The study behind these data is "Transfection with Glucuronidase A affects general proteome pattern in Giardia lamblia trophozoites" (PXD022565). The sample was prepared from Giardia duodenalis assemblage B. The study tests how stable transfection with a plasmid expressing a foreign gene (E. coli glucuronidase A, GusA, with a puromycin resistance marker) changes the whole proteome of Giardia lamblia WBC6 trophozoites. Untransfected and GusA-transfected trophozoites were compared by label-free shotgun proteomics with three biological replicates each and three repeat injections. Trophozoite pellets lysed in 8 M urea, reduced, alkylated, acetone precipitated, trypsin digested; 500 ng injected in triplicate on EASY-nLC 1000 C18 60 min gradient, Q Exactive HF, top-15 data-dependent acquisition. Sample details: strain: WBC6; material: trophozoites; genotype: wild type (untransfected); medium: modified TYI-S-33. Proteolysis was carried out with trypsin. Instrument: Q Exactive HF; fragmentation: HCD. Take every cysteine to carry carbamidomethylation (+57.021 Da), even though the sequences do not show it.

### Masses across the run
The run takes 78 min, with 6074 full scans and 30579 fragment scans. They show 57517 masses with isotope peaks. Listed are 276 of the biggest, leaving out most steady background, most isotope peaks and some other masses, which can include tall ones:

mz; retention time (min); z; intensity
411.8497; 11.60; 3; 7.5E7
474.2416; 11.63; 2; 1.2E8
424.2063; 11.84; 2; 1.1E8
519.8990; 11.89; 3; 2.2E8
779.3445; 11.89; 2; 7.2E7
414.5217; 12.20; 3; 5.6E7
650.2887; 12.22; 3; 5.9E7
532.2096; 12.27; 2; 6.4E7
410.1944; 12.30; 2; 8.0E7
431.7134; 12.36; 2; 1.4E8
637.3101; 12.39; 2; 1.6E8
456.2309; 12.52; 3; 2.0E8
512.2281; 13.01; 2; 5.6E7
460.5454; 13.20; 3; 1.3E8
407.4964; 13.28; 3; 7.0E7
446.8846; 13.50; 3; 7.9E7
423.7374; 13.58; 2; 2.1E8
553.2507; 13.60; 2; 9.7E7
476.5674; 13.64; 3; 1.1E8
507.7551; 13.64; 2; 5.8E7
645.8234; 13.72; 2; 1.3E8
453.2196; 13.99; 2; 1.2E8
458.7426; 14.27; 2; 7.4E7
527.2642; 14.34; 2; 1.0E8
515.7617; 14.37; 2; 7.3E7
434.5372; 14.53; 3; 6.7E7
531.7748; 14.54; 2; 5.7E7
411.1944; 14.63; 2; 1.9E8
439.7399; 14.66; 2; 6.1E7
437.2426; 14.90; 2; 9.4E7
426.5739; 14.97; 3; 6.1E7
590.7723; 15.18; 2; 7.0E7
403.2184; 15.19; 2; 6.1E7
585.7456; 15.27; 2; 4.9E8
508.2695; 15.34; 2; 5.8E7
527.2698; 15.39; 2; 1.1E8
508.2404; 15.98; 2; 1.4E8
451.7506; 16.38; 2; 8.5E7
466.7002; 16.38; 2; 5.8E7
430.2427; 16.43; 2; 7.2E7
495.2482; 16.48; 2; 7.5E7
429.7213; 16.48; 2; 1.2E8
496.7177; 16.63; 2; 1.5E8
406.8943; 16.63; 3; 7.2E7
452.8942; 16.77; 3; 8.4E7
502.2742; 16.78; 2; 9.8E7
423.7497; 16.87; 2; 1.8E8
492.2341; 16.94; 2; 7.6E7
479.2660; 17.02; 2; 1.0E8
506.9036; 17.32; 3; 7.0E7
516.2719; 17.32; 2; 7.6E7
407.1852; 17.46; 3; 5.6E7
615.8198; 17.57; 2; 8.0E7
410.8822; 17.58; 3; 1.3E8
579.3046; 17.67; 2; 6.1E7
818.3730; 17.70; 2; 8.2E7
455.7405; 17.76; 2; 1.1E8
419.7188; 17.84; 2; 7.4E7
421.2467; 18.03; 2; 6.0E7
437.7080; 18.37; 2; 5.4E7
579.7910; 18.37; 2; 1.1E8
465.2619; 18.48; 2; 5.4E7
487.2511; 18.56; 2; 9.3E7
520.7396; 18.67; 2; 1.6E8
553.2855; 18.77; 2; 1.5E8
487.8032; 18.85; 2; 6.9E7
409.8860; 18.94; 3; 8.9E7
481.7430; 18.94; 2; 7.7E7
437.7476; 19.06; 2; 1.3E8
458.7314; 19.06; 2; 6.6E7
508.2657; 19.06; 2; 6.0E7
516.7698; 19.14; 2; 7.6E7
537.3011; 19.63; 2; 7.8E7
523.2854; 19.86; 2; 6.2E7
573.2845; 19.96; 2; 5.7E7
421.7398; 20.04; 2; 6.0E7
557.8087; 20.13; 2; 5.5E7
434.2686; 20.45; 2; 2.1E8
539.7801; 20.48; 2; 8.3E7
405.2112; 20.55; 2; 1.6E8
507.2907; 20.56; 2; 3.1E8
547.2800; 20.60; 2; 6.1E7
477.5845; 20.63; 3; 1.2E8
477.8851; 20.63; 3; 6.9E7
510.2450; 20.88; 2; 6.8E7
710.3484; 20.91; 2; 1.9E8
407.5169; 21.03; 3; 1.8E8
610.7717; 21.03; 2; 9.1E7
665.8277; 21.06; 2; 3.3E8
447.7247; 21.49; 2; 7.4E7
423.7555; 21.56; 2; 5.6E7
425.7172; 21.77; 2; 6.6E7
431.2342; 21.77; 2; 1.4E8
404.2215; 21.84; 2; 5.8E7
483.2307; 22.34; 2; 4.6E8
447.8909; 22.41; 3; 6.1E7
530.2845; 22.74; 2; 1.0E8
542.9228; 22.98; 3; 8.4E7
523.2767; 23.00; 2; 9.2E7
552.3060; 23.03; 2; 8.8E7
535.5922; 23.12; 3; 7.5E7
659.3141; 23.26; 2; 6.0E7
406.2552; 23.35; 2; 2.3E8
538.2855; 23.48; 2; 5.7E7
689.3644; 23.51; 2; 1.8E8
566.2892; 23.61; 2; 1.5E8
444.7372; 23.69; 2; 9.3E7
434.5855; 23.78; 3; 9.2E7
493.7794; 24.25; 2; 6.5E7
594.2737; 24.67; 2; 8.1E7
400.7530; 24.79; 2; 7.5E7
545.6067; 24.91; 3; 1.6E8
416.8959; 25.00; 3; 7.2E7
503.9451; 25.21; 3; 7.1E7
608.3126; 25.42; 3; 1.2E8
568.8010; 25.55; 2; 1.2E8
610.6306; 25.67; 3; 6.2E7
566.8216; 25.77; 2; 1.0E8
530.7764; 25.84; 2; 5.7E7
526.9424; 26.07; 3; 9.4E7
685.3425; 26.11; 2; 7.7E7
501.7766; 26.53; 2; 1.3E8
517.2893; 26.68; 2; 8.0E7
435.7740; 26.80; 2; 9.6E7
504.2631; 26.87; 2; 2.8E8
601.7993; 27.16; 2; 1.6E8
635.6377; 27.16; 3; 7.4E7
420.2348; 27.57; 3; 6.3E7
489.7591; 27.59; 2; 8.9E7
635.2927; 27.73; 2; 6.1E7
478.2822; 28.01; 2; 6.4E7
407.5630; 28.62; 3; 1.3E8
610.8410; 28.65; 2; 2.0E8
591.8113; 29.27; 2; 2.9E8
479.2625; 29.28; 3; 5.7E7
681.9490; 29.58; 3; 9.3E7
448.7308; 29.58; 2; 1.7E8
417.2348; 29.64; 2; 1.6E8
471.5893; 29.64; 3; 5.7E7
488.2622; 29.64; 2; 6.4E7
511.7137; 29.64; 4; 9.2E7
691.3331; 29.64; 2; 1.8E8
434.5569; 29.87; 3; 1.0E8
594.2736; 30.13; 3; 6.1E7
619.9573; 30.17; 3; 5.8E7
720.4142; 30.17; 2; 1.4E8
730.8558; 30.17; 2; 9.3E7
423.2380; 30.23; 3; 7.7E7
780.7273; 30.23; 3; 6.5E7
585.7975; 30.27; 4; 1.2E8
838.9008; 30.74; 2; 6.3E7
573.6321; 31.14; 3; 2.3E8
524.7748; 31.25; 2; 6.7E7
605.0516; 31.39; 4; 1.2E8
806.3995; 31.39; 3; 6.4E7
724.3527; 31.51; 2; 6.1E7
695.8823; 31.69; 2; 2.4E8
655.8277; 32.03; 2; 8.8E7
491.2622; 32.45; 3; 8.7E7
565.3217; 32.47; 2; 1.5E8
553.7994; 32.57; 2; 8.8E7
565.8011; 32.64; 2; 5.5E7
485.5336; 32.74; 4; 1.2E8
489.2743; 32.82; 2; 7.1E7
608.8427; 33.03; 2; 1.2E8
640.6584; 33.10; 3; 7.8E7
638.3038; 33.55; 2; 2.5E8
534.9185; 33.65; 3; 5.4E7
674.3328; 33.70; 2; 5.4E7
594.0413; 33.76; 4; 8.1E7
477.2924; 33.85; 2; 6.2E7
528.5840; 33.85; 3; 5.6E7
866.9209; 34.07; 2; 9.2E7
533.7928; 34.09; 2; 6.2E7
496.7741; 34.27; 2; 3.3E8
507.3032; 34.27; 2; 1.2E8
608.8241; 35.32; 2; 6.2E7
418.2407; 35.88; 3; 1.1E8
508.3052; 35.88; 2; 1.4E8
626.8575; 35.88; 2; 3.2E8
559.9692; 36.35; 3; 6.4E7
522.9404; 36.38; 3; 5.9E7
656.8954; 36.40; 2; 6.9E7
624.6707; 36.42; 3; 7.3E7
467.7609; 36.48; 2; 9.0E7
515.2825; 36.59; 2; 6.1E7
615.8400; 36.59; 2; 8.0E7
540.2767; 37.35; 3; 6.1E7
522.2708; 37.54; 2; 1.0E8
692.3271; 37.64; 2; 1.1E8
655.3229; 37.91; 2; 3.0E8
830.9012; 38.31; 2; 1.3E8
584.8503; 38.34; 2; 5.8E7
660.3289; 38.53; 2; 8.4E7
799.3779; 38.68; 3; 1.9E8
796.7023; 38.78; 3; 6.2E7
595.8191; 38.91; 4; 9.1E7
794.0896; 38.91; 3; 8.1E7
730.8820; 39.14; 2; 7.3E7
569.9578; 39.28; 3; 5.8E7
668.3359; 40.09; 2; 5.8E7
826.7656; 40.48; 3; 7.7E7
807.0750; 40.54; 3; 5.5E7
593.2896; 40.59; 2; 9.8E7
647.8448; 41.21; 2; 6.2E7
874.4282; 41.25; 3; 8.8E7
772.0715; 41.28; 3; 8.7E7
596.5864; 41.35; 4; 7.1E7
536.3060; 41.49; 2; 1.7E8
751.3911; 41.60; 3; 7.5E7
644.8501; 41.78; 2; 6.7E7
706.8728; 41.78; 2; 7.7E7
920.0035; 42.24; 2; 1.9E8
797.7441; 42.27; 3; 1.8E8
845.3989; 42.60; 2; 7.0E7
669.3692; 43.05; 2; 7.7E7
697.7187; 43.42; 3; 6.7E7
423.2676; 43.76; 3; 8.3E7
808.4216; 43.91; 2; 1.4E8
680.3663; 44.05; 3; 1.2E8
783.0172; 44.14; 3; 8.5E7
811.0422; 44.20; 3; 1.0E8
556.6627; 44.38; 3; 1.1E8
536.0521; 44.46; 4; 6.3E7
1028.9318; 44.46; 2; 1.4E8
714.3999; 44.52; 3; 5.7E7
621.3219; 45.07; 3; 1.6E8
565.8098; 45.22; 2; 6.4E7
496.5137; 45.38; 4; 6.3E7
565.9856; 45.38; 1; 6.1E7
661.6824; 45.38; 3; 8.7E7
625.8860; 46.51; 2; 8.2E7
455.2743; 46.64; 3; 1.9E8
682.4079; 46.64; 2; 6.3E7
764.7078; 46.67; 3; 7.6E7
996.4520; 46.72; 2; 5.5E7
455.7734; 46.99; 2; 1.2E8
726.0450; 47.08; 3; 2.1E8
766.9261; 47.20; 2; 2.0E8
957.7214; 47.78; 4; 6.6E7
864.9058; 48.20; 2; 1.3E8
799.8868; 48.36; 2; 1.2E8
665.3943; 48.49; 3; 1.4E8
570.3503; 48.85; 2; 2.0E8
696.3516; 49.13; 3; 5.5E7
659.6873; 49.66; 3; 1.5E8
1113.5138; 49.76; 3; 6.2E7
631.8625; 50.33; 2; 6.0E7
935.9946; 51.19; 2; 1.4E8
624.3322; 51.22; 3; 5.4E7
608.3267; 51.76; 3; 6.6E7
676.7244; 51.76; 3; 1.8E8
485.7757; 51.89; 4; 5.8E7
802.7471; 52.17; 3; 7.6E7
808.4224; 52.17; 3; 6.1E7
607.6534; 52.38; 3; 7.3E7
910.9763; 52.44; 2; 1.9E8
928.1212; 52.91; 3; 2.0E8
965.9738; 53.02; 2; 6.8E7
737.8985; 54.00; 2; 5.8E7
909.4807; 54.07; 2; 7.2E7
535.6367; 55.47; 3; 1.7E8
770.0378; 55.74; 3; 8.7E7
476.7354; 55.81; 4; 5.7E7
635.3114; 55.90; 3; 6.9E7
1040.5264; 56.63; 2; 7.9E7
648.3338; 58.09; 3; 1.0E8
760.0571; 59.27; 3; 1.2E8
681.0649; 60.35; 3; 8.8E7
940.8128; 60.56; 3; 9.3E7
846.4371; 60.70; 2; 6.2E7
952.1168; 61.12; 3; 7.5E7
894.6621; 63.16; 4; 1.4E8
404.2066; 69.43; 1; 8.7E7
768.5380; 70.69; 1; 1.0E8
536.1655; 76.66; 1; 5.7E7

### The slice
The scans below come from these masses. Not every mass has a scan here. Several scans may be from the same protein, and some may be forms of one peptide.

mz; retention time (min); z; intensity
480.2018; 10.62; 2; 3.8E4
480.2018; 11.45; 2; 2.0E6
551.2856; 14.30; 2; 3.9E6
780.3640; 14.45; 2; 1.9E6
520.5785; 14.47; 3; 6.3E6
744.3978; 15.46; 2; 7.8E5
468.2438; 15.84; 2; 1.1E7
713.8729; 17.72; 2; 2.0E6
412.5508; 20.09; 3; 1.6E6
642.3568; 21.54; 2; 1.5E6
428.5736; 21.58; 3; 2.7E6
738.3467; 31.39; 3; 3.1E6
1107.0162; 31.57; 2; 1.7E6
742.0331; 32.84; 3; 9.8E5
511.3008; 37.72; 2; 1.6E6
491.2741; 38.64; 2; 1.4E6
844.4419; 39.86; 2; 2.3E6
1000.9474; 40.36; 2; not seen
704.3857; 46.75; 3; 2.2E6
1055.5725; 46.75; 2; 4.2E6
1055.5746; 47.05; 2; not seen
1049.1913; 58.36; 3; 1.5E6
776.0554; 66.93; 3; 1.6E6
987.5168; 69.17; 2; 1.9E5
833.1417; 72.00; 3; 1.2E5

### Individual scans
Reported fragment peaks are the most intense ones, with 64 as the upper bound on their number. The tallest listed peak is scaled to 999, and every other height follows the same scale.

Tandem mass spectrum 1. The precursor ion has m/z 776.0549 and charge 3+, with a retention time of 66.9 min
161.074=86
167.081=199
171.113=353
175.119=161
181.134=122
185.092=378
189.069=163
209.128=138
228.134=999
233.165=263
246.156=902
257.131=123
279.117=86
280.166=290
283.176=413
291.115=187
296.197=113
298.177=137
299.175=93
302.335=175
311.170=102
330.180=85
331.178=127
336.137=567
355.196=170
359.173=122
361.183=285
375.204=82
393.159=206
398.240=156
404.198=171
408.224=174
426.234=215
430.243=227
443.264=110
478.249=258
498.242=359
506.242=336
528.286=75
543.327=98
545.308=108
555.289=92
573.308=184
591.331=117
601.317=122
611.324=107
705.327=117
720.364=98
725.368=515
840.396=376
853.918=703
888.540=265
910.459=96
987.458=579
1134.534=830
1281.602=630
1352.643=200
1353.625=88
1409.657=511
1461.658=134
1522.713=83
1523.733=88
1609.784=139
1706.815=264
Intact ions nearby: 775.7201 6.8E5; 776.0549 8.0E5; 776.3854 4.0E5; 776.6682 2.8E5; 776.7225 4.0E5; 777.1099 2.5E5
Possible peptides:
1) GIGMFIPSLGAFFFDNIHDAR as its M+1 isotope | very strong, 99%
Fragment assignments: 161.074 = internal GM-CO | 167.081 = internal PS-H2O | 171.113 = b2+ | 175.119 = y1+ | 185.092 = internal PS | 189.069 = internal GM | 228.134 = b3+ | 246.156 = y2+ | 279.117 = internal MF | 280.166 = internal IPS-H2O | 298.177 = internal IPS | 331.178 = a4+ | 336.137 = internal GMF | 355.196 = internal PSLG | 359.173 = b4+ | 361.183 = y3+ | 426.234 = internal PSLGA | 478.249 = a5+ | 498.242 = y4+ | 506.242 = b5+ | 601.317 = b6-H2O+ | 611.324 = y5+ | 705.327 = y12++ | 725.368 = y6+ | 840.396 = y7+ | 853.918 = y15++ | 910.459 = y16++ | 987.458 = y8+ | 1134.534 = y9+ | 1281.602 = y10+ | 1352.643 = y11+ | 1409.657 = y12+ | 1609.784 = y14+ | 1706.815 = y15+

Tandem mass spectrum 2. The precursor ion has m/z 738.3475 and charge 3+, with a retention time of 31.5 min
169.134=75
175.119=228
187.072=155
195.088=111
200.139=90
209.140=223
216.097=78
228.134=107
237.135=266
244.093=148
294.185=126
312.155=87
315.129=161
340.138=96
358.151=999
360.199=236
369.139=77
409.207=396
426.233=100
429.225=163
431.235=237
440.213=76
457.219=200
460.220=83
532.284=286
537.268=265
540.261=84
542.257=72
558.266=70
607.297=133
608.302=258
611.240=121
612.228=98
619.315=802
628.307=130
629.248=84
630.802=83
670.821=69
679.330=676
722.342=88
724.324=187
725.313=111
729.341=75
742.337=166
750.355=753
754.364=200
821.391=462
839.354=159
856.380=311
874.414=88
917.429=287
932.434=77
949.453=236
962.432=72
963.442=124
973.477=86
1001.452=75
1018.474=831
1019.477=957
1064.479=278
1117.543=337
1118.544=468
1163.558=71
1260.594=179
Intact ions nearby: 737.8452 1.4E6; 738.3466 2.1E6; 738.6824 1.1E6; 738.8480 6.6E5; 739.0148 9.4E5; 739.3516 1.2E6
Possible peptides:
1) EAGEQNINPPVDQAMSTAGGAR | very strong, 99%
Fragment assignments: 175.119 = y1+ | 187.072 = internal GE | 200.139 = internal NI-CO | 216.097 = internal DQ-CO | 228.134 = internal NI | 244.093 = internal DQ | 312.155 = internal PVD | 315.129 = internal GEQ | 360.199 = y4+ | 369.139 = b4-H2O+ | 409.207 = internal PPVD | 431.235 = y5+ | 440.213 = internal PVDQ | 532.284 = y6+ | 537.268 = internal PPVDQ | 608.302 = internal PPVDQA | 611.240 = b6-H2O+ | 612.228 = b6-NH3+ | 619.315 = y7+ | 629.248 = b6+ | 630.802 = y13++ | 670.821 = y14-NH3++ | 679.330 = y14++ | 724.324 = b7-H2O+ | 725.313 = b7-NH3+ | 742.337 = b7+ | 750.355 = y8+ | 821.391 = y9+ | 839.354 = b8-NH3+ | 856.380 = b8+ | 932.434 = y10-NH3+ | 949.453 = y10+ | 1064.479 = y11+ | 1163.558 = y12+ | 1260.594 = y13+

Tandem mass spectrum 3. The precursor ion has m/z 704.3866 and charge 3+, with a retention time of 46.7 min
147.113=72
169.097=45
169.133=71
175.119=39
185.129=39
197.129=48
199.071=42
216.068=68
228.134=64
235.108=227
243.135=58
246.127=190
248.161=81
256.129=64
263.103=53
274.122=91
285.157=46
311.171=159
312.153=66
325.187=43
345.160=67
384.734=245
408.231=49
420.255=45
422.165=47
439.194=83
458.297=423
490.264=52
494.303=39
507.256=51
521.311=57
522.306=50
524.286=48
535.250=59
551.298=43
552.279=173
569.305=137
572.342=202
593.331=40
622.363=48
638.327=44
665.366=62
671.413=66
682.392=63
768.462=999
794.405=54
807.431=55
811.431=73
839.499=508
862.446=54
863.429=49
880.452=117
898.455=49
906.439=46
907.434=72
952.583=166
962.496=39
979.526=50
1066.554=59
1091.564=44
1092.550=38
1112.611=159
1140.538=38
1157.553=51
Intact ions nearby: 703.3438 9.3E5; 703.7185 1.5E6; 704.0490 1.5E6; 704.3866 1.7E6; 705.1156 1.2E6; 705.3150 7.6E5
Possible peptides:
1) INGQGVIESVCIAPVNPLTK as its M+2 isotope | very strong, 99%
Fragment assignments: 147.113 = y1+ | 169.097 = internal AP | 169.133 = internal PV-CO | 185.129 = internal IA | 197.129 = internal PV | 228.134 = b2+ | 243.135 = internal IE | 246.127 = internal CI-CO | 248.161 = y2+ | 274.122 = internal CI | 285.157 = b3+ | 311.171 = internal PVN | 325.187 = internal NPL | 345.160 = internal CIA | 384.734 = y7++ | 420.255 = y8++ | 458.297 = y4+ | 521.311 = internal PVNPL | 551.298 = b6-H2O+ | 552.279 = b6-NH3+ | 569.305 = b6+ | 572.342 = y5+ | 665.366 = b7-NH3+ | 671.413 = y6+ | 682.392 = b7+ | 768.462 = y7+ | 794.405 = b8-NH3+ | 811.431 = b8+ | 839.499 = y8+ | 880.452 = b9-H2O+ | 898.455 = b9+ | 952.583 = y9+ | 979.526 = b10-H2O+ | 1112.611 = y10+ | 1140.538 = b11-NH3+ | 1157.553 = b11+

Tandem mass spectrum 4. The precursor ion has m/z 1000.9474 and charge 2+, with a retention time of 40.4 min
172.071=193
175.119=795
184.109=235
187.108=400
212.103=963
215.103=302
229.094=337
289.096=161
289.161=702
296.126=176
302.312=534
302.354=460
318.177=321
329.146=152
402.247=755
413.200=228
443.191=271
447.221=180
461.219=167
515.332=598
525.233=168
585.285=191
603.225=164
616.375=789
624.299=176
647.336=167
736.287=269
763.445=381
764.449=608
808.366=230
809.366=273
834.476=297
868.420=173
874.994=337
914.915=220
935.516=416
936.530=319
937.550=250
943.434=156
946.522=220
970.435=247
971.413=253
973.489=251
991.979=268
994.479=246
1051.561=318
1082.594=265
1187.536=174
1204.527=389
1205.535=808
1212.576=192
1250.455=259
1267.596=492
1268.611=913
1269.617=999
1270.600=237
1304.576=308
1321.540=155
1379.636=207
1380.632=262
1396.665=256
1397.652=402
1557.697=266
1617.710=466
Possible peptides:
1) DVNNCQGCDTAFTLLNR as its M+3 isotope | strong, 95%
Fragment assignments: 175.119 = y1+ | 187.108 = a2+ | 215.103 = b2+ | 289.161 = y2+ | 329.146 = b3+ | 402.247 = y3+ | 443.191 = b4+ | 515.332 = y4+ | 603.225 = b5+ | 616.375 = y5+ | 763.445 = y6+ | 764.449 = y6+ isotope | 834.476 = y7+ | 935.516 = y8+ | 1267.596 = y11+

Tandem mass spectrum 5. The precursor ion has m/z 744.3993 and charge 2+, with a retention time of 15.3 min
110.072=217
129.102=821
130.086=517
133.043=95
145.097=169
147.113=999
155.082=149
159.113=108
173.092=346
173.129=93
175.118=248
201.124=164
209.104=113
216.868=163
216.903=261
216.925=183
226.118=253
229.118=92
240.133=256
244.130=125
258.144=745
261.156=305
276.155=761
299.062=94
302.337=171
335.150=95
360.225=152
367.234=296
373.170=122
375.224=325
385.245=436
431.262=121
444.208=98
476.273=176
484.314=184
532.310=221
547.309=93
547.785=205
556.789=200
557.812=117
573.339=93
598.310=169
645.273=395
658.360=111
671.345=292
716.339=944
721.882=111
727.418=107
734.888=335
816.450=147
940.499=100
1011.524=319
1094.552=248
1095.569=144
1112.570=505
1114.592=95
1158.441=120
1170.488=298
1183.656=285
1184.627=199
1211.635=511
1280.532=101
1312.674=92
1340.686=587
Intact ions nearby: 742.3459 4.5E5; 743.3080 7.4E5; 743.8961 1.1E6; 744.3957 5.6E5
Possible peptides:
1) ATAEAARPTAATVEK as its M+1 isotope | very strong, 99%
Fragment assignments: 129.102 = y1-H2O+ | 130.086 = y1-NH3+ | 145.097 = a2+ | 147.113 = y1+ | 155.082 = b2-H2O+ | 173.092 = b2+ | 173.129 = internal TV-CO | 201.124 = internal TV | 226.118 = b3-H2O+ | 229.118 = internal VE | 244.130 = b3+ | 258.144 = y2-H2O+ | 276.155 = y2+ | 373.170 = b4+ | 375.224 = y3+ | 444.208 = b5+ | 476.273 = y4+ | 547.309 = y5+ | 547.785 = b12-H2O++ | 556.789 = b12++ | 557.812 = y11++ | 671.345 = b7+ | 734.888 = precursor-H2O++ | 816.450 = y8+ | 940.499 = b10+ | 1011.524 = b11+ | 1094.552 = b12-H2O+ | 1112.570 = b12+ | 1211.635 = b13+ | 1340.686 = b14+

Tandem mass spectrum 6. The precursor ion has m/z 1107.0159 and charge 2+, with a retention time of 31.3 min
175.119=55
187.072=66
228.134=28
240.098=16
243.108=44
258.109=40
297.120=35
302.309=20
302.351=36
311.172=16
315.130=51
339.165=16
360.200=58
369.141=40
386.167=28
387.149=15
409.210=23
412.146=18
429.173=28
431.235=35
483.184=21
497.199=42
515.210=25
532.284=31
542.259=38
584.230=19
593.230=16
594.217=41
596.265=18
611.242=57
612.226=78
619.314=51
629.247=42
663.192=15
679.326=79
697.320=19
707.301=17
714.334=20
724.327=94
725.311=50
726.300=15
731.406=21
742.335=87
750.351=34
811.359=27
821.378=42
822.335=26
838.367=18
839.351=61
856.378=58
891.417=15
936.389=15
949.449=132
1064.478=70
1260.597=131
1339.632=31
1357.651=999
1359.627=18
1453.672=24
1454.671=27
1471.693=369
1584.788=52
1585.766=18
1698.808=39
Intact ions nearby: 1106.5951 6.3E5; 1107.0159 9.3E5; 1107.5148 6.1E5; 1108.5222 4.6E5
The same neutral mass as scan 2, at another charge and at about the same time. Shared peaks include scan 2's y6+, y7+, y8+, y9+, y10+, y11+, y13+ and y14++.
Possible peptides:
1) EAGEQNINPPVDQAMSTAGGAR | very strong, 99%
Fragment assignments: 175.119 = y1+ | 187.072 = internal GE | 228.134 = internal NI | 240.098 = b3-H2O+ | 243.108 = internal QN | 258.109 = b3+ | 297.120 = internal GEQ-H2O | 315.130 = internal GEQ | 360.200 = y4+ | 369.141 = b4-H2O+ | 386.167 = internal AGEQ | 387.149 = b4+ | 409.210 = internal PPVD | 429.173 = internal GEQN | 431.235 = y5+ | 497.199 = b5-H2O+ | 515.210 = b5+ | 532.284 = y6+ | 611.242 = b6-H2O+ | 612.226 = b6-NH3+ | 619.314 = y7+ | 629.247 = b6+ | 679.326 = y14++ | 724.327 = b7-H2O+ | 725.311 = b7-NH3+ | 742.335 = b7+ | 750.351 = y8+ | 821.378 = y9+ | 838.367 = b8-H2O+ | 839.351 = b8-NH3+ | 856.378 = b8+ | 936.389 = b9-NH3+ | 949.449 = y10+ | 1064.478 = y11+ | 1260.597 = y13+ | 1339.632 = y14-H2O+ | 1357.651 = y14+ | 1453.672 = y15-H2O+ | 1454.671 = y15-NH3+ | 1471.693 = y15+ | 1584.788 = y16+ | 1698.808 = y17+

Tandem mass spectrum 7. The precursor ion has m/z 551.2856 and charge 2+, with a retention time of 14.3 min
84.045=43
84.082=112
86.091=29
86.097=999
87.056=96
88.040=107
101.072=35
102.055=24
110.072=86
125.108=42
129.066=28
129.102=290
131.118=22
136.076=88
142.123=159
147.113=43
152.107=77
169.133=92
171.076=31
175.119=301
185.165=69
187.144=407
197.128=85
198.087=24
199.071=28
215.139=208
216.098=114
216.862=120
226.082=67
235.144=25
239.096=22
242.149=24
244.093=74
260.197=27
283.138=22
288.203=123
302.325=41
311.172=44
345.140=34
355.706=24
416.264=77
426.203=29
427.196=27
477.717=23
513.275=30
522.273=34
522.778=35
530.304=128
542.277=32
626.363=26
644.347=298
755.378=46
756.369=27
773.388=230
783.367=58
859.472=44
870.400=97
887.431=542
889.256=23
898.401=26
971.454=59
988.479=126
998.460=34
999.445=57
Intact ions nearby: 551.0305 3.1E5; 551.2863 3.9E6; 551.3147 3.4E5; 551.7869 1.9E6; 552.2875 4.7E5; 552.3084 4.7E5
Possible peptides:
1) LTNENNQLR | very strong, 99%
Fragment assignments: 84.045 = imm. E-H2O | 86.097 = imm. L/I | 87.056 = imm. N | 101.072 = imm. Q | 102.055 = imm. E | 175.119 = y1+ | 187.144 = a2+ | 197.128 = b2-H2O+ | 198.087 = internal TN-H2O | 215.139 = b2+ | 216.098 = internal TN | 226.082 = internal NE-H2O | 242.149 = internal QL | 244.093 = internal NE | 288.203 = y2+ | 311.172 = b3-H2O+ | 345.140 = internal TNE | 416.264 = y3+ | 513.275 = y4-NH3+ | 530.304 = y4+ | 542.277 = precursor-H2O++ | 644.347 = y5+ | 755.378 = y6-H2O+ | 756.369 = y6-NH3+ | 773.388 = y6+ | 870.400 = y7-NH3+ | 887.431 = y7+ | 971.454 = y8-NH3+ | 988.479 = y8+

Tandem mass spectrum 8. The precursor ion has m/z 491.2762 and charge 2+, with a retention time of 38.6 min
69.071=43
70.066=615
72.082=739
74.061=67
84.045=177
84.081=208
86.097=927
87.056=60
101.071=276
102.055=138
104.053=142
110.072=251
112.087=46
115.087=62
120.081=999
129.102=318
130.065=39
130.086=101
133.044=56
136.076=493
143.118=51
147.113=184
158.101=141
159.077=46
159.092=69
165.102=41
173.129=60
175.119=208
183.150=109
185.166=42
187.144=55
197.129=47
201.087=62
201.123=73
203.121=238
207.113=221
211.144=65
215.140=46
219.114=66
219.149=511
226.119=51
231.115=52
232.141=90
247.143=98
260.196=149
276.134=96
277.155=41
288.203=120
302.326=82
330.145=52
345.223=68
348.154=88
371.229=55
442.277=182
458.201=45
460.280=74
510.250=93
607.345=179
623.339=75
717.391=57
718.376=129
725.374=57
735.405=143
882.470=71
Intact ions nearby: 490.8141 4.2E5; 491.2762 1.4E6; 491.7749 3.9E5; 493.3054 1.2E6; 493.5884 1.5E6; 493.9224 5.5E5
Possible peptides:
1) VFQFAELK | very strong, 99%
Fragment assignments: 72.082 = imm. V | 84.045 = imm. E-H2O | 84.081 = imm. K-NH3 | 86.097 = imm. L/I | 101.071 = imm. Q | 102.055 = imm. E | 120.081 = imm. F | 129.102 = y1-H2O+ | 130.086 = y1-NH3+ | 147.113 = y1+ | 201.087 = internal AE | 219.114 = internal FA | 219.149 = a2+ | 247.143 = b2+ | 260.196 = y2+ | 276.134 = internal FQ | 330.145 = internal FAE-H2O | 348.154 = internal FAE | 371.229 = y3-H2O+ | 460.280 = y4+ | 607.345 = y5+ | 717.391 = y6-H2O+ | 718.376 = y6-NH3+ | 735.405 = y6+ | 882.470 = y7+

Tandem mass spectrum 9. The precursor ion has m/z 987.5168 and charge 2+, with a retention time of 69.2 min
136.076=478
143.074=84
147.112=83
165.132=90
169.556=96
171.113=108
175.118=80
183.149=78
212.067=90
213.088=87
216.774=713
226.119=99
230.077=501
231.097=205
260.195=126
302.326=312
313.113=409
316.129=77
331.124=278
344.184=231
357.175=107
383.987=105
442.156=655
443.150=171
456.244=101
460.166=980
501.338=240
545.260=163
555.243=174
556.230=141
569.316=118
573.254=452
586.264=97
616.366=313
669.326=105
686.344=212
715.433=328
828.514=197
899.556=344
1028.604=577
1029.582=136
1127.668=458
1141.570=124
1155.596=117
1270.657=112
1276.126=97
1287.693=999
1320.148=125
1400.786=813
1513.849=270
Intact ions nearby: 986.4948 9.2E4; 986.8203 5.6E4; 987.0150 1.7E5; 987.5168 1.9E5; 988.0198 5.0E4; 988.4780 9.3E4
Possible peptides:
1) NDTEILCVEAIVDQLLK as its M+1 isotope | very strong, 99%
Fragment assignments: 147.112 = y1+ | 212.067 = b2-H2O+ | 213.088 = internal TE-H2O | 230.077 = b2+ | 231.097 = internal TE | 260.195 = y2+ | 313.113 = b3-H2O+ | 331.124 = b3+ | 344.184 = internal TEI | 357.175 = internal DQL | 442.156 = b4-H2O+ | 456.244 = internal IVDQ | 460.166 = b4+ | 501.338 = y4+ | 545.260 = a5+ | 555.243 = b5-H2O+ | 556.230 = b5-NH3+ | 573.254 = b5+ | 616.366 = y5+ | 686.344 = b6+ | 715.433 = y6+ | 828.514 = y7+ | 899.556 = y8+ | 1028.604 = y9+ | 1127.668 = y10+ | 1270.657 = y11-NH3+ | 1287.693 = y11+ | 1400.786 = y12+ | 1513.849 = y13+

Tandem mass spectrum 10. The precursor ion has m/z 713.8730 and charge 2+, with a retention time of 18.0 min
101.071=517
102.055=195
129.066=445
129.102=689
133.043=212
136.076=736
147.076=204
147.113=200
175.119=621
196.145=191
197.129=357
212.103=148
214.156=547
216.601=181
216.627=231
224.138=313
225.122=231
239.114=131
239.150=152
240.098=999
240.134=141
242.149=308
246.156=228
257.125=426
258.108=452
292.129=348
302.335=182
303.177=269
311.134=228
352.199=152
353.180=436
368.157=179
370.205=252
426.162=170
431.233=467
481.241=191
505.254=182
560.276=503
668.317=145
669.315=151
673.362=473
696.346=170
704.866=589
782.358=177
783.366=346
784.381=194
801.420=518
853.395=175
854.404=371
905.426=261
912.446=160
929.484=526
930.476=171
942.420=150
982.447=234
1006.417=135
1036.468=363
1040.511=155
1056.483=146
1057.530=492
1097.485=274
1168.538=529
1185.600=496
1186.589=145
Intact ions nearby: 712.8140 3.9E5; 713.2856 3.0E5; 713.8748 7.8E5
Possible peptides:
1) QLQQQQLEQQR | very strong, 99%
Fragment assignments: 101.071 = a1+ | 102.055 = imm. E | 175.119 = y1+ | 214.156 = a2+ | 224.138 = b2-H2O+ | 225.122 = b2-NH3+ | 242.149 = b2+ | 257.125 = internal QQ | 303.177 = y2+ | 352.199 = b3-H2O+ | 353.180 = b3-NH3+ | 370.205 = b3+ | 431.233 = y3+ | 481.241 = b4-NH3+ | 560.276 = y4+ | 673.362 = y5+ | 704.866 = precursor-H2O++ | 784.381 = y6-NH3+ | 801.420 = y6+ | 912.446 = y7-NH3+ | 929.484 = y7+ | 1040.511 = y8-NH3+ | 1057.530 = y8+ | 1185.600 = y9+
Probable co-eluting peptide: EQADQANYCVAR [z=2] - 246.156 = y2+ | 258.108 = b2+ | 505.254 = y4+ | 668.317 = y5+ | 782.358 = y6+ | 853.395 = y7+

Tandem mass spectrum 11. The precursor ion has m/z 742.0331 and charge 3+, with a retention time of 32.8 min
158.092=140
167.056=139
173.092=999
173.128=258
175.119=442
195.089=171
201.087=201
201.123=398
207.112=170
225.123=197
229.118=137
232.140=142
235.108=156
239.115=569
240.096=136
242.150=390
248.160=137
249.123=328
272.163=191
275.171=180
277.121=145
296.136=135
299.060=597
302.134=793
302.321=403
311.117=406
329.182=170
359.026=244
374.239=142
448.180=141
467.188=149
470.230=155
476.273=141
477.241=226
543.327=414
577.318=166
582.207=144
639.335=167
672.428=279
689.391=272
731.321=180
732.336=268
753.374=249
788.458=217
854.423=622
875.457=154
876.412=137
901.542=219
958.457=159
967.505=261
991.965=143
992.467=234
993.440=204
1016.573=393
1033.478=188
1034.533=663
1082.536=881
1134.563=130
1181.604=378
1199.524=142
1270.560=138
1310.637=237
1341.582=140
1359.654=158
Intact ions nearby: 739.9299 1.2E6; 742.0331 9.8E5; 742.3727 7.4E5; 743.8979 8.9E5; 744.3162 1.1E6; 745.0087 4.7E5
Possible peptides:
1) IQSLAEQLAAGEHGGSGEDVGAK | strong, 90%
Fragment assignments: 201.123 = y2-NH3+ | 225.123 = b2-NH3+ | 242.150 = b2+ | 275.171 = y3+ | 329.182 = b3+ | 374.239 = y4+ | 753.374 = b7-NH3+ | 876.412 = y10+ | 991.965 = y21++ | 992.467 = y21++ isotope | 1199.524 = y13+ | 1270.560 = y14+ | 1341.582 = y15+

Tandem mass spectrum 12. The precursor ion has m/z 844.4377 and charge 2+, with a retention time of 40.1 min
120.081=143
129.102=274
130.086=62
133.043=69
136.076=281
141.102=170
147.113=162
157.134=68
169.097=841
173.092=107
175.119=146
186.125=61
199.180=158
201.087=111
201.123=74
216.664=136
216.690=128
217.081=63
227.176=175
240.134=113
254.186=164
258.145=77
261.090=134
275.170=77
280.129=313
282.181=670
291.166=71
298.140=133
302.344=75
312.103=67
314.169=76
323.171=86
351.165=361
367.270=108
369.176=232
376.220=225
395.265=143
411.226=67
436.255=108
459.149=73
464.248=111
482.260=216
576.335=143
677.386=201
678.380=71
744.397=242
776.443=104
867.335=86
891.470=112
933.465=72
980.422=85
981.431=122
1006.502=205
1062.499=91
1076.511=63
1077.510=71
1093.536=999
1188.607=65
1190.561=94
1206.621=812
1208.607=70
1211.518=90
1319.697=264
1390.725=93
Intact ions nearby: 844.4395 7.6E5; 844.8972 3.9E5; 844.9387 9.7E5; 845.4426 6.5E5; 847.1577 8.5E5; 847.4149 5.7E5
Possible peptides:
1) EAPAIISDDVTSLTQK | very strong, 99%
Fragment assignments: 129.102 = y1-H2O+ | 130.086 = y1-NH3+ | 141.102 = internal AP-CO | 147.113 = y1+ | 169.097 = internal AP | 173.092 = a2+ | 199.180 = internal II-CO | 201.087 = b2+ | 201.123 = internal IS | 227.176 = internal II | 240.134 = internal APA | 258.145 = y2-NH3+ | 275.170 = y2+ | 280.129 = b3-H2O+ | 282.181 = internal PAI | 298.140 = b3+ | 351.165 = b4-H2O+ | 369.176 = b4+ | 376.220 = y3+ | 395.265 = internal PAII | 464.248 = b5-H2O+ | 482.260 = b5+ | 576.335 = y5+ | 677.386 = y6+ | 744.397 = y14++ | 776.443 = y7+ | 891.470 = y8+ | 1006.502 = y9+ | 1076.511 = y10-NH3+ | 1077.510 = y10-NH3+ isotope | 1093.536 = y10+ | 1188.607 = y11-H2O+ | 1206.621 = y11+ | 1319.697 = y12+ | 1390.725 = y13+

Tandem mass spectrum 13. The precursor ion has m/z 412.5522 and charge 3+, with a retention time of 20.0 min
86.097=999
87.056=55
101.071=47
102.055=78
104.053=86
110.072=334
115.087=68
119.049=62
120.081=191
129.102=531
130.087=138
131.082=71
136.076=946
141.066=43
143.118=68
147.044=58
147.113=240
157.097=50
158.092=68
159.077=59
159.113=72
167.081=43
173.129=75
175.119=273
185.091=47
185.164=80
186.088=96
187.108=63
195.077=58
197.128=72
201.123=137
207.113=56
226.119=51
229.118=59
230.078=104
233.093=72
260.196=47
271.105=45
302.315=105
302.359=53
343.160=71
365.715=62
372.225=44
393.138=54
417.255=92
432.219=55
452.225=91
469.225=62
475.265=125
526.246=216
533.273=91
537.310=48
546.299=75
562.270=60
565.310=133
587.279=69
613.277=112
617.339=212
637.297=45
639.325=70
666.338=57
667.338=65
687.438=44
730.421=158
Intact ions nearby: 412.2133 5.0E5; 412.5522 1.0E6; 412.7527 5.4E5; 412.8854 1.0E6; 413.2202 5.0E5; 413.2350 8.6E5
Possible peptides:
1) YNDILAENRK | very strong, 99%
Fragment assignments: 86.097 = imm. L/I | 87.056 = imm. N | 102.055 = imm. E | 129.102 = y1-H2O+ | 130.087 = y1-NH3+ | 136.076 = imm. Y | 147.113 = y1+ | 343.160 = internal NDI | 365.715 = y6++ | 393.138 = b3+ | 417.255 = y3+ | 546.299 = y4+ | 617.339 = y5+ | 730.421 = y6+

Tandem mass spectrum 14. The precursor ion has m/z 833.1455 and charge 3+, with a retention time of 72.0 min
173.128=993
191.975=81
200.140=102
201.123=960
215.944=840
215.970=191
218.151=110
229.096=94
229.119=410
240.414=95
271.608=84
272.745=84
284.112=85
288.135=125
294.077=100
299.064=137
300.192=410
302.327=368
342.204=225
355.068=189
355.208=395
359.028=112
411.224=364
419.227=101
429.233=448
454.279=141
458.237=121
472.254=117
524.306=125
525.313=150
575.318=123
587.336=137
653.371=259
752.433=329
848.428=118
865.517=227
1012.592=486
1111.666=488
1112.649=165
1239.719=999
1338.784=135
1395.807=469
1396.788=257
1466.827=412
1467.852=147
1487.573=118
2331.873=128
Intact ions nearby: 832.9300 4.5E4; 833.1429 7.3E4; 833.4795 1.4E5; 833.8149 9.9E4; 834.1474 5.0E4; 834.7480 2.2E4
Possible peptides:
1) SIVELAASFLAGVGAVFLVQAVHAK | very strong, 99%
Fragment assignments: 173.128 = a2+ | 200.140 = y2-H2O+ | 201.123 = b2+ | 218.151 = y2+ | 229.119 = internal VE | 300.192 = b3+ | 342.204 = internal IVE | 355.208 = y3+ | 411.224 = b4-H2O+ | 419.227 = internal ASFL | 429.233 = b4+ | 454.279 = y4+ | 524.306 = b5-H2O+ | 525.313 = y5+ | 653.371 = y6+ | 752.433 = y7+ | 865.517 = y8+ | 1012.592 = y9+ | 1111.666 = y10+ | 1239.719 = y12+ | 1338.784 = y13+ | 1395.807 = y14+

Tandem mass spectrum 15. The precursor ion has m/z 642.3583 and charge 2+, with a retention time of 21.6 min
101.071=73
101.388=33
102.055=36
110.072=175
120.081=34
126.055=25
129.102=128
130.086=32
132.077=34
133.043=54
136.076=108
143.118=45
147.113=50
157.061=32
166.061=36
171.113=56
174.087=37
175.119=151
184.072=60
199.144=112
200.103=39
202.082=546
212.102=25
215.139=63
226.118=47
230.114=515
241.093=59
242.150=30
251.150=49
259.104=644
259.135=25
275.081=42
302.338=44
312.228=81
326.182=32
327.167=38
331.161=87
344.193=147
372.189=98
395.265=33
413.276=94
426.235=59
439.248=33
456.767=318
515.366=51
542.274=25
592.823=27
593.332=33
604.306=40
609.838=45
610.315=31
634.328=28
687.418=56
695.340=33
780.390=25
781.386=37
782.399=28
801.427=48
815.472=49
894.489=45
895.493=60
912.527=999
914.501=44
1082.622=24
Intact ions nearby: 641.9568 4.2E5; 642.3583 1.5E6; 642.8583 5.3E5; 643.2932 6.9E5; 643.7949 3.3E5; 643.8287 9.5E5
Possible peptides:
1) NSGIPQGDLVKR | very strong, 99%
Fragment assignments: 101.071 = imm. Q | 143.118 = internal GI-CO | 171.113 = internal GI | 174.087 = a2+ | 175.119 = y1+ | 184.072 = b2-H2O+ | 202.082 = b2+ | 226.118 = internal PQ | 241.093 = b3-H2O+ | 259.104 = b3+ | 344.193 = a4+ | 372.189 = b4+ | 456.767 = y8++ | 515.366 = y4+ | 687.418 = y6+ | 815.472 = y7+ | 895.493 = y8-NH3+ | 912.527 = y8+

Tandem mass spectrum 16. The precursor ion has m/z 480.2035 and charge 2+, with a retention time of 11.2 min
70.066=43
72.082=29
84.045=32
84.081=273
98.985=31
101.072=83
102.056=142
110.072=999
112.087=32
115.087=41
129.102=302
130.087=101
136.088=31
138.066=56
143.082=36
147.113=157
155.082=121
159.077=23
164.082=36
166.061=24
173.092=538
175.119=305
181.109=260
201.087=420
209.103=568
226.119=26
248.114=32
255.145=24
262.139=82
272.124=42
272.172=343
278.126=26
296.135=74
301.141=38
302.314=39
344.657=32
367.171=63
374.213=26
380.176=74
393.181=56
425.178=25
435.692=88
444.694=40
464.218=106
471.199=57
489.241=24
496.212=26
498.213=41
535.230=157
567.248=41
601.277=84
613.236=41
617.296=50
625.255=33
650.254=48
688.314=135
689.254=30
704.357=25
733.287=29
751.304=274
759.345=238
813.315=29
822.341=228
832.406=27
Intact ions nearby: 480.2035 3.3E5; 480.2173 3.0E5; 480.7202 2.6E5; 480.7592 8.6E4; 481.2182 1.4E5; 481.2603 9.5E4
Possible peptides:
1) HATDMNDR | very strong, 99%
Fragment assignments: 110.072 = imm. H | 112.087 = imm. R-NH3 | 175.119 = y1+ | 181.109 = a2+ | 209.103 = b2+ | 425.178 = b4+ | 471.199 = precursor-H2O++ | 535.230 = y4+ | 650.254 = y5+ | 733.287 = y6-H2O+ | 751.304 = y6+ | 822.341 = y7+
Probable co-eluting peptide: AEASHAMDK [z=2] - 147.113 = y1+ | 201.087 = b2+ | 262.139 = y2+ | 272.124 = b3+ | 393.181 = y3+ | 464.218 = y4+ | 496.212 = b5+ | 601.277 = y5+ | 759.345 = y7+ | 813.315 = b8+

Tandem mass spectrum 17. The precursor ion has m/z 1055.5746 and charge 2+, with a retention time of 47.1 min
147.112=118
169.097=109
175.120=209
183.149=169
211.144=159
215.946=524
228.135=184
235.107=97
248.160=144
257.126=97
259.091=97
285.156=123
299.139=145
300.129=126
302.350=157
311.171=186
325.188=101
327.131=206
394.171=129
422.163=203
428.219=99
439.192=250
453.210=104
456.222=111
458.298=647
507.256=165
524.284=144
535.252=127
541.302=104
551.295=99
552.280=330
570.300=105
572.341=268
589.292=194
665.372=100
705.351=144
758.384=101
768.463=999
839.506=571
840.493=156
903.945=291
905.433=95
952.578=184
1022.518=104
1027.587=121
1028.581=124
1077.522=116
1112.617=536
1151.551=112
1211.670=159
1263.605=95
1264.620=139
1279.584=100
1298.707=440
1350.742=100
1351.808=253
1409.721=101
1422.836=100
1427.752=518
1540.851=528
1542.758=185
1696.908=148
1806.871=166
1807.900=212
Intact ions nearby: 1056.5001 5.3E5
Possible peptides:
1) INGQGVIESVCIAPVNPLTK as its M+1 isotope | very strong, 99%
Fragment assignments: 147.112 = y1+ | 169.097 = internal AP | 183.149 = internal PL-CO | 211.144 = internal PL | 228.135 = b2+ | 248.160 = y2+ | 285.156 = b3+ | 300.129 = internal NGQ | 311.171 = internal PVN | 325.188 = internal NPL | 453.210 = b5-NH3+ | 458.298 = y4+ | 551.295 = b6-H2O+ | 552.280 = b6-NH3+ | 572.341 = y5+ | 665.372 = b7-NH3+ | 768.463 = y7+ | 839.506 = y8+ | 952.578 = y9+ | 1112.617 = y10+ | 1211.670 = y11+ | 1298.707 = y12+ | 1409.721 = y13-H2O+ | 1427.752 = y13+ | 1540.851 = y14+ | 1696.908 = y16+

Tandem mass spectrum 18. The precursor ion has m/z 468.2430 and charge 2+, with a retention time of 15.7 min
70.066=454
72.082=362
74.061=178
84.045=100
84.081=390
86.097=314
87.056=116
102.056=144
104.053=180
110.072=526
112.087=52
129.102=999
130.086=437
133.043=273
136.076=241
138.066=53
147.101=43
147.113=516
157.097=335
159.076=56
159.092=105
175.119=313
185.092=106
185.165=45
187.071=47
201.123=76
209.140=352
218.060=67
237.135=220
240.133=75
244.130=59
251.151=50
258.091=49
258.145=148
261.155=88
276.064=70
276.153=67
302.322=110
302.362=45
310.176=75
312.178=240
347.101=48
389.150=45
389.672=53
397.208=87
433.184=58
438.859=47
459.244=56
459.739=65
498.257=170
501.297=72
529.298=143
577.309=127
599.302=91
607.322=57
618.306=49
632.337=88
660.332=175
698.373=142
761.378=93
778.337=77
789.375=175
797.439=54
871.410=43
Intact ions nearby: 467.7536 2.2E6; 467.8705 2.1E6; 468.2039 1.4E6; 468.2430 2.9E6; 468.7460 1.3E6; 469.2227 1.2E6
Possible peptides:
1) RICVMEK | strong, 95%
Fragment assignments: 72.082 = imm. V | 84.045 = imm. E-H2O | 84.081 = imm. K-NH3 | 86.097 = imm. L/I | 102.056 = imm. E | 104.053 = imm. M | 112.087 = imm. R-NH3 | 129.102 = y1-H2O+ | 130.086 = y1-NH3+ | 133.043 = imm. C(cam) | 147.113 = y1+ | 258.145 = y2-H2O+ | 276.153 = y2+ | 632.337 = a5+ | 660.332 = b5+ | 761.378 = a6+ | 789.375 = b6+

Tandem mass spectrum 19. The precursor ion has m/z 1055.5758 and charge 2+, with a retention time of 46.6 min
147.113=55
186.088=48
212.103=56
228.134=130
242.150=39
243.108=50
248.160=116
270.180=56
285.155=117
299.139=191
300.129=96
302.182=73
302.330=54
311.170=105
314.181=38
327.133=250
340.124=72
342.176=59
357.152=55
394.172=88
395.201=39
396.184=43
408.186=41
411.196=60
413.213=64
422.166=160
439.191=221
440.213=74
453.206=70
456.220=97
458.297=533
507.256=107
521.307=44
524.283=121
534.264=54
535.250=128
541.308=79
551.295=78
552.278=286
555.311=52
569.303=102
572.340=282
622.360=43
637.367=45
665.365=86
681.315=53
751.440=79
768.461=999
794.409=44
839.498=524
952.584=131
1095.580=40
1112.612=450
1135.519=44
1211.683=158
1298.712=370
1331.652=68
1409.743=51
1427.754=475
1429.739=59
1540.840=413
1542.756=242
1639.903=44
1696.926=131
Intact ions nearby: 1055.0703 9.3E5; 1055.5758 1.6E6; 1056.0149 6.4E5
Possible peptides:
1) INGQGVIESVCIAPVNPLTK as its M+1 isotope | very strong, 99%
Fragment assignments: 147.113 = y1+ | 186.088 = internal GQ | 212.103 = internal NP | 228.134 = b2+ | 243.108 = internal GQG | 248.160 = y2+ | 270.180 = internal GVI | 285.155 = b3+ | 300.129 = internal NGQ | 311.170 = internal PVN | 342.176 = internal GQGV | 357.152 = internal NGQG | 395.201 = b4-H2O+ | 396.184 = b4-NH3+ | 413.213 = b4+ | 453.206 = b5-NH3+ | 458.297 = y4+ | 521.307 = internal PVNPL | 541.308 = a6+ | 551.295 = b6-H2O+ | 552.278 = b6-NH3+ | 555.311 = y5-NH3+ | 569.303 = b6+ | 572.340 = y5+ | 622.360 = internal PVNPLT | 665.365 = b7-NH3+ | 751.440 = y7-NH3+ | 768.461 = y7+ | 794.409 = b8-NH3+ | 839.498 = y8+ | 952.584 = y9+ | 1095.580 = y10-NH3+ | 1112.612 = y10+ | 1211.683 = y11+ | 1298.712 = y12+ | 1409.743 = y13-H2O+ | 1427.754 = y13+ | 1540.840 = y14+ | 1639.903 = y15+ | 1696.926 = y16+

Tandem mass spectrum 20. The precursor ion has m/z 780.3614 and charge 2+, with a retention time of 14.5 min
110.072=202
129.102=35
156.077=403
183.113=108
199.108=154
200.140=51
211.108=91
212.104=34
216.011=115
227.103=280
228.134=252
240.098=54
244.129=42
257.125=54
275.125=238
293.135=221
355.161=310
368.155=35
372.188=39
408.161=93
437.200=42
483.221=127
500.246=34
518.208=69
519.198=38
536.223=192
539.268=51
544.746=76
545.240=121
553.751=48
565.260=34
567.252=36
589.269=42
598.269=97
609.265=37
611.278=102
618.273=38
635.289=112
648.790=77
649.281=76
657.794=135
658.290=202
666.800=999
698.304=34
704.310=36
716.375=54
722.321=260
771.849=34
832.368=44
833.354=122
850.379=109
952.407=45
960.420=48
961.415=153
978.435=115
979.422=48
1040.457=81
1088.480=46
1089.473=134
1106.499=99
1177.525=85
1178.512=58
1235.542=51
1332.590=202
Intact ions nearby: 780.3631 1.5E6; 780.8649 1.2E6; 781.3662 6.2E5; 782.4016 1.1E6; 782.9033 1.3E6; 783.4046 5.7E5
Possible peptides:
1) LNPEQQQSVQDHH | very strong, 99%
Fragment assignments: 110.072 = imm. H | 156.077 = y1+ | 199.108 = internal PE-CO | 200.140 = a2+ | 211.108 = b2-NH3+ | 212.104 = internal NP | 227.103 = internal PE | 228.134 = b2+ | 257.125 = internal QQ | 275.125 = y2-H2O+ | 293.135 = y2+ | 355.161 = internal PEQ | 408.161 = y3+ | 437.200 = b4-NH3+ | 483.221 = internal PEQQ | 518.208 = y4-H2O+ | 519.198 = y4-NH3+ | 536.223 = y4+ | 544.746 = y9-H2O++ | 545.240 = y9-NH3++ | 553.751 = y9++ | 565.260 = b5-NH3+ | 609.265 = y10-H2O++ | 611.278 = internal PEQQQ | 618.273 = y10++ | 635.289 = y5+ | 657.794 = y11-H2O++ | 658.290 = y11-NH3++ | 666.800 = y11++ | 704.310 = y6-H2O+ | 722.321 = y6+ | 771.849 = precursor-NH3++ | 832.368 = y7-H2O+ | 833.354 = y7-NH3+ | 850.379 = y7+ | 960.420 = y8-H2O+ | 961.415 = y8-NH3+ | 978.435 = y8+ | 1088.480 = y9-H2O+ | 1089.473 = y9-NH3+ | 1106.499 = y9+ | 1235.542 = y10+ | 1332.590 = y11+

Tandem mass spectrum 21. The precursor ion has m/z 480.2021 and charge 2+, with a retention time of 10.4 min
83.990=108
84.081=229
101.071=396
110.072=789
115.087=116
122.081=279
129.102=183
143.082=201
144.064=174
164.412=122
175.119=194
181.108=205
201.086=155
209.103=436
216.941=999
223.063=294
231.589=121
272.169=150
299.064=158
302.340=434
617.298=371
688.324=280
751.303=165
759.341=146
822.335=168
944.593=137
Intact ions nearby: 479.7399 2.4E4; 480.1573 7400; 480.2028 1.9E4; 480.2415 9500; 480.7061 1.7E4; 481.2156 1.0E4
Same precursor as scan 16. Shared peaks include scan 16's b2+, y1+, y6+ and y7+.
Possible peptides:
1) HATDMNDR | strong, 90%
Fragment assignments: 110.072 = imm. H | 175.119 = y1+ | 181.108 = a2+ | 209.103 = b2+ | 751.303 = y6+ | 822.335 = y7+

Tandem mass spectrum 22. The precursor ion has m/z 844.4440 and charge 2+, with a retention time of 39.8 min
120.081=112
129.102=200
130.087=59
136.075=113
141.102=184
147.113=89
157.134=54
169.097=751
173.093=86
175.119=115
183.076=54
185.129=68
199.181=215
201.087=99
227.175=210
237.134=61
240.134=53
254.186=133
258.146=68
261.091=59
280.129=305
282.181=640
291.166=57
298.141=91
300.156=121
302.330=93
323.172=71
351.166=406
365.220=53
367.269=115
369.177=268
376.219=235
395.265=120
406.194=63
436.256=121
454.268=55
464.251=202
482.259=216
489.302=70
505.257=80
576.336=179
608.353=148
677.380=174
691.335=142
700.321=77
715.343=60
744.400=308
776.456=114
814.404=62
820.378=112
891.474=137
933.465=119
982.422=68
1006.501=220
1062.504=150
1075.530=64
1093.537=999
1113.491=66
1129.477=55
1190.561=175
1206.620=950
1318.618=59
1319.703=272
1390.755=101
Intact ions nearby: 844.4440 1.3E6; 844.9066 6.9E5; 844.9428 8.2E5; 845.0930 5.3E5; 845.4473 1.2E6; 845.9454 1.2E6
The same precursor as scan 12 and at about the same time. Shared peaks include scan 12's y7+, y8+, y9+, y10+, y11+, y12+, y13+ and y14++.
Possible peptides:
1) EAPAIISDDVTSLTQK | very strong, 99%
Fragment assignments: 129.102 = y1-H2O+ | 130.087 = y1-NH3+ | 141.102 = internal AP-CO | 147.113 = y1+ | 169.097 = internal AP | 173.093 = a2+ | 183.076 = b2-H2O+ | 199.181 = internal II-CO | 201.087 = b2+ | 227.175 = internal II | 240.134 = internal APA | 258.146 = y2-NH3+ | 280.129 = b3-H2O+ | 282.181 = internal PAI | 298.141 = b3+ | 351.166 = b4-H2O+ | 369.177 = b4+ | 376.219 = y3+ | 395.265 = internal PAII | 454.268 = a5+ | 464.251 = b5-H2O+ | 482.259 = b5+ | 489.302 = y4+ | 576.336 = y5+ | 677.380 = y6+ | 744.400 = y14++ | 776.456 = y7+ | 891.474 = y8+ | 1006.501 = y9+ | 1075.530 = y10-H2O+ | 1093.537 = y10+ | 1206.620 = y11+ | 1319.703 = y12+ | 1390.755 = y13+
Probable co-eluting peptide: IADAQQELEWAQMR [z=2] - 175.119 = y1+ | 185.129 = b2+ | 300.156 = b3+ | 505.257 = y4+ | 691.335 = y5+ | 820.378 = y6+ | 933.465 = y7+ | 1062.504 = y8+ | 1190.561 = y9+ | 1318.618 = y10+

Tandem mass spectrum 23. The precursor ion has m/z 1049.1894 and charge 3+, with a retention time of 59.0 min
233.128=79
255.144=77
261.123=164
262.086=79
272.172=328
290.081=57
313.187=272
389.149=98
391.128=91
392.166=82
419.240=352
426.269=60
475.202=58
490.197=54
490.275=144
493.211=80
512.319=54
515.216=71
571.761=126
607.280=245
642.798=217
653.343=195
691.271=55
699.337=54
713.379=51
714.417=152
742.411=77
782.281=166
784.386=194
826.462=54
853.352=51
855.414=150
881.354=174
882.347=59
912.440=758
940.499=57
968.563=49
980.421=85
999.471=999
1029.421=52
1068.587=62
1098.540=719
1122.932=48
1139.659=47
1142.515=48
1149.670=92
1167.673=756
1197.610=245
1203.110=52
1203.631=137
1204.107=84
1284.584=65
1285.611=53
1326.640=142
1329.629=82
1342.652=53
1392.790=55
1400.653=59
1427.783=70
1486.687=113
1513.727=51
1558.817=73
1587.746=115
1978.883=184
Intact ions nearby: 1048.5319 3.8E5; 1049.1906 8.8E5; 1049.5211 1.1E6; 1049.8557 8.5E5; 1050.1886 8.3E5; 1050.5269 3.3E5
Possible peptides:
1) AQILTEGLNKVPYMTCEVVSGAMYAFPR | very strong, 99%
Fragment assignments: 233.128 = internal PY-CO | 255.144 = y2-NH3+ | 261.123 = internal PY | 262.086 = internal TC | 272.172 = y2+ | 290.081 = internal CE | 313.187 = b3+ | 389.149 = internal CEV | 391.128 = internal TCE | 392.166 = internal PYM | 419.240 = y3+ | 426.269 = b4+ | 490.197 = internal TCEV | 490.275 = y4+ | 493.211 = internal PYMT | 653.343 = y5+ | 713.379 = b7+ | 782.281 = internal PYMTCE | 784.386 = y6+ | 826.462 = b8+ | 855.414 = y7+ | 912.440 = y8+ | 940.499 = b9+ | 999.471 = y9+ | 1068.587 = b10+ | 1098.540 = y10+ | 1149.670 = b11-H2O+ | 1167.673 = b11+ | 1197.610 = y11+ | 1326.640 = y12+ | 1427.783 = b13+ | 1486.687 = y13+ | 1558.817 = b14+ | 1587.746 = y14+ | 1978.883 = y17+

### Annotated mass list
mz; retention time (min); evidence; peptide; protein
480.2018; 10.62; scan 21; HATDMNDR; -
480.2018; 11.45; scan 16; HATDMNDR; -
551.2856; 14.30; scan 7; LTNENNQLR; Axonemal p66.0 (A0A132NRN7)
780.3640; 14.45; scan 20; LNPEQQQSVQDHH; -
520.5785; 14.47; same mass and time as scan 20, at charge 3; LNPEQQQSVQDHH; -
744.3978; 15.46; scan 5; ATAEAARPTAATVEK as its M+1 isotope; Axonemal p66.0 (A0A132NRN7)
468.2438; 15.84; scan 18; RICVMEK; -
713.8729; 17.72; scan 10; QLQQQQLEQQR; Axonemal p66.0 (A0A132NRN7)
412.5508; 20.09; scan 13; YNDILAENRK; Axonemal p66.0 (A0A132NRN7)
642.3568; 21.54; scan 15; NSGIPQGDLVKR; -
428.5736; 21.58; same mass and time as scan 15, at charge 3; NSGIPQGDLVKR; -
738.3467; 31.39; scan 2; EAGEQNINPPVDQAMSTAGGAR; -
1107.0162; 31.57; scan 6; EAGEQNINPPVDQAMSTAGGAR; -
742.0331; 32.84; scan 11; IQSLAEQLAAGEHGGSGEDVGAK; -
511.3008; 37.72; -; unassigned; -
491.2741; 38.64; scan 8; VFQFAELK; -
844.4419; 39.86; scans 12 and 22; EAPAIISDDVTSLTQK; -
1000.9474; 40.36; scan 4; DVNNCQGCDTAFTLLNR as its M+3 isotope; -
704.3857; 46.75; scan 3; INGQGVIESVCIAPVNPLTK as its M+2 isotope; -
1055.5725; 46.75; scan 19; INGQGVIESVCIAPVNPLTK as its M+1 isotope; -
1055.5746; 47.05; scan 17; INGQGVIESVCIAPVNPLTK as its M+1 isotope; -
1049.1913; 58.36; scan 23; AQILTEGLNKVPYMTCEVVSGAMYAFPR; -
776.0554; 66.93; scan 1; GIGMFIPSLGAFFFDNIHDAR as its M+1 isotope; -
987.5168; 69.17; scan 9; NDTEILCVEAIVDQLLK as its M+1 isotope; -
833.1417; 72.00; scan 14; SIVELAASFLAGVGAVFLVQAVHAK; -

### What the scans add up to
- Scans 5, 7, 10 and 13: 4 peptides of Axonemal p66.0 (QR46_3321, A0A132NRN7). These scans cover residues 66-74, 137-151, 167-176 and 263-273 of its 552 residues.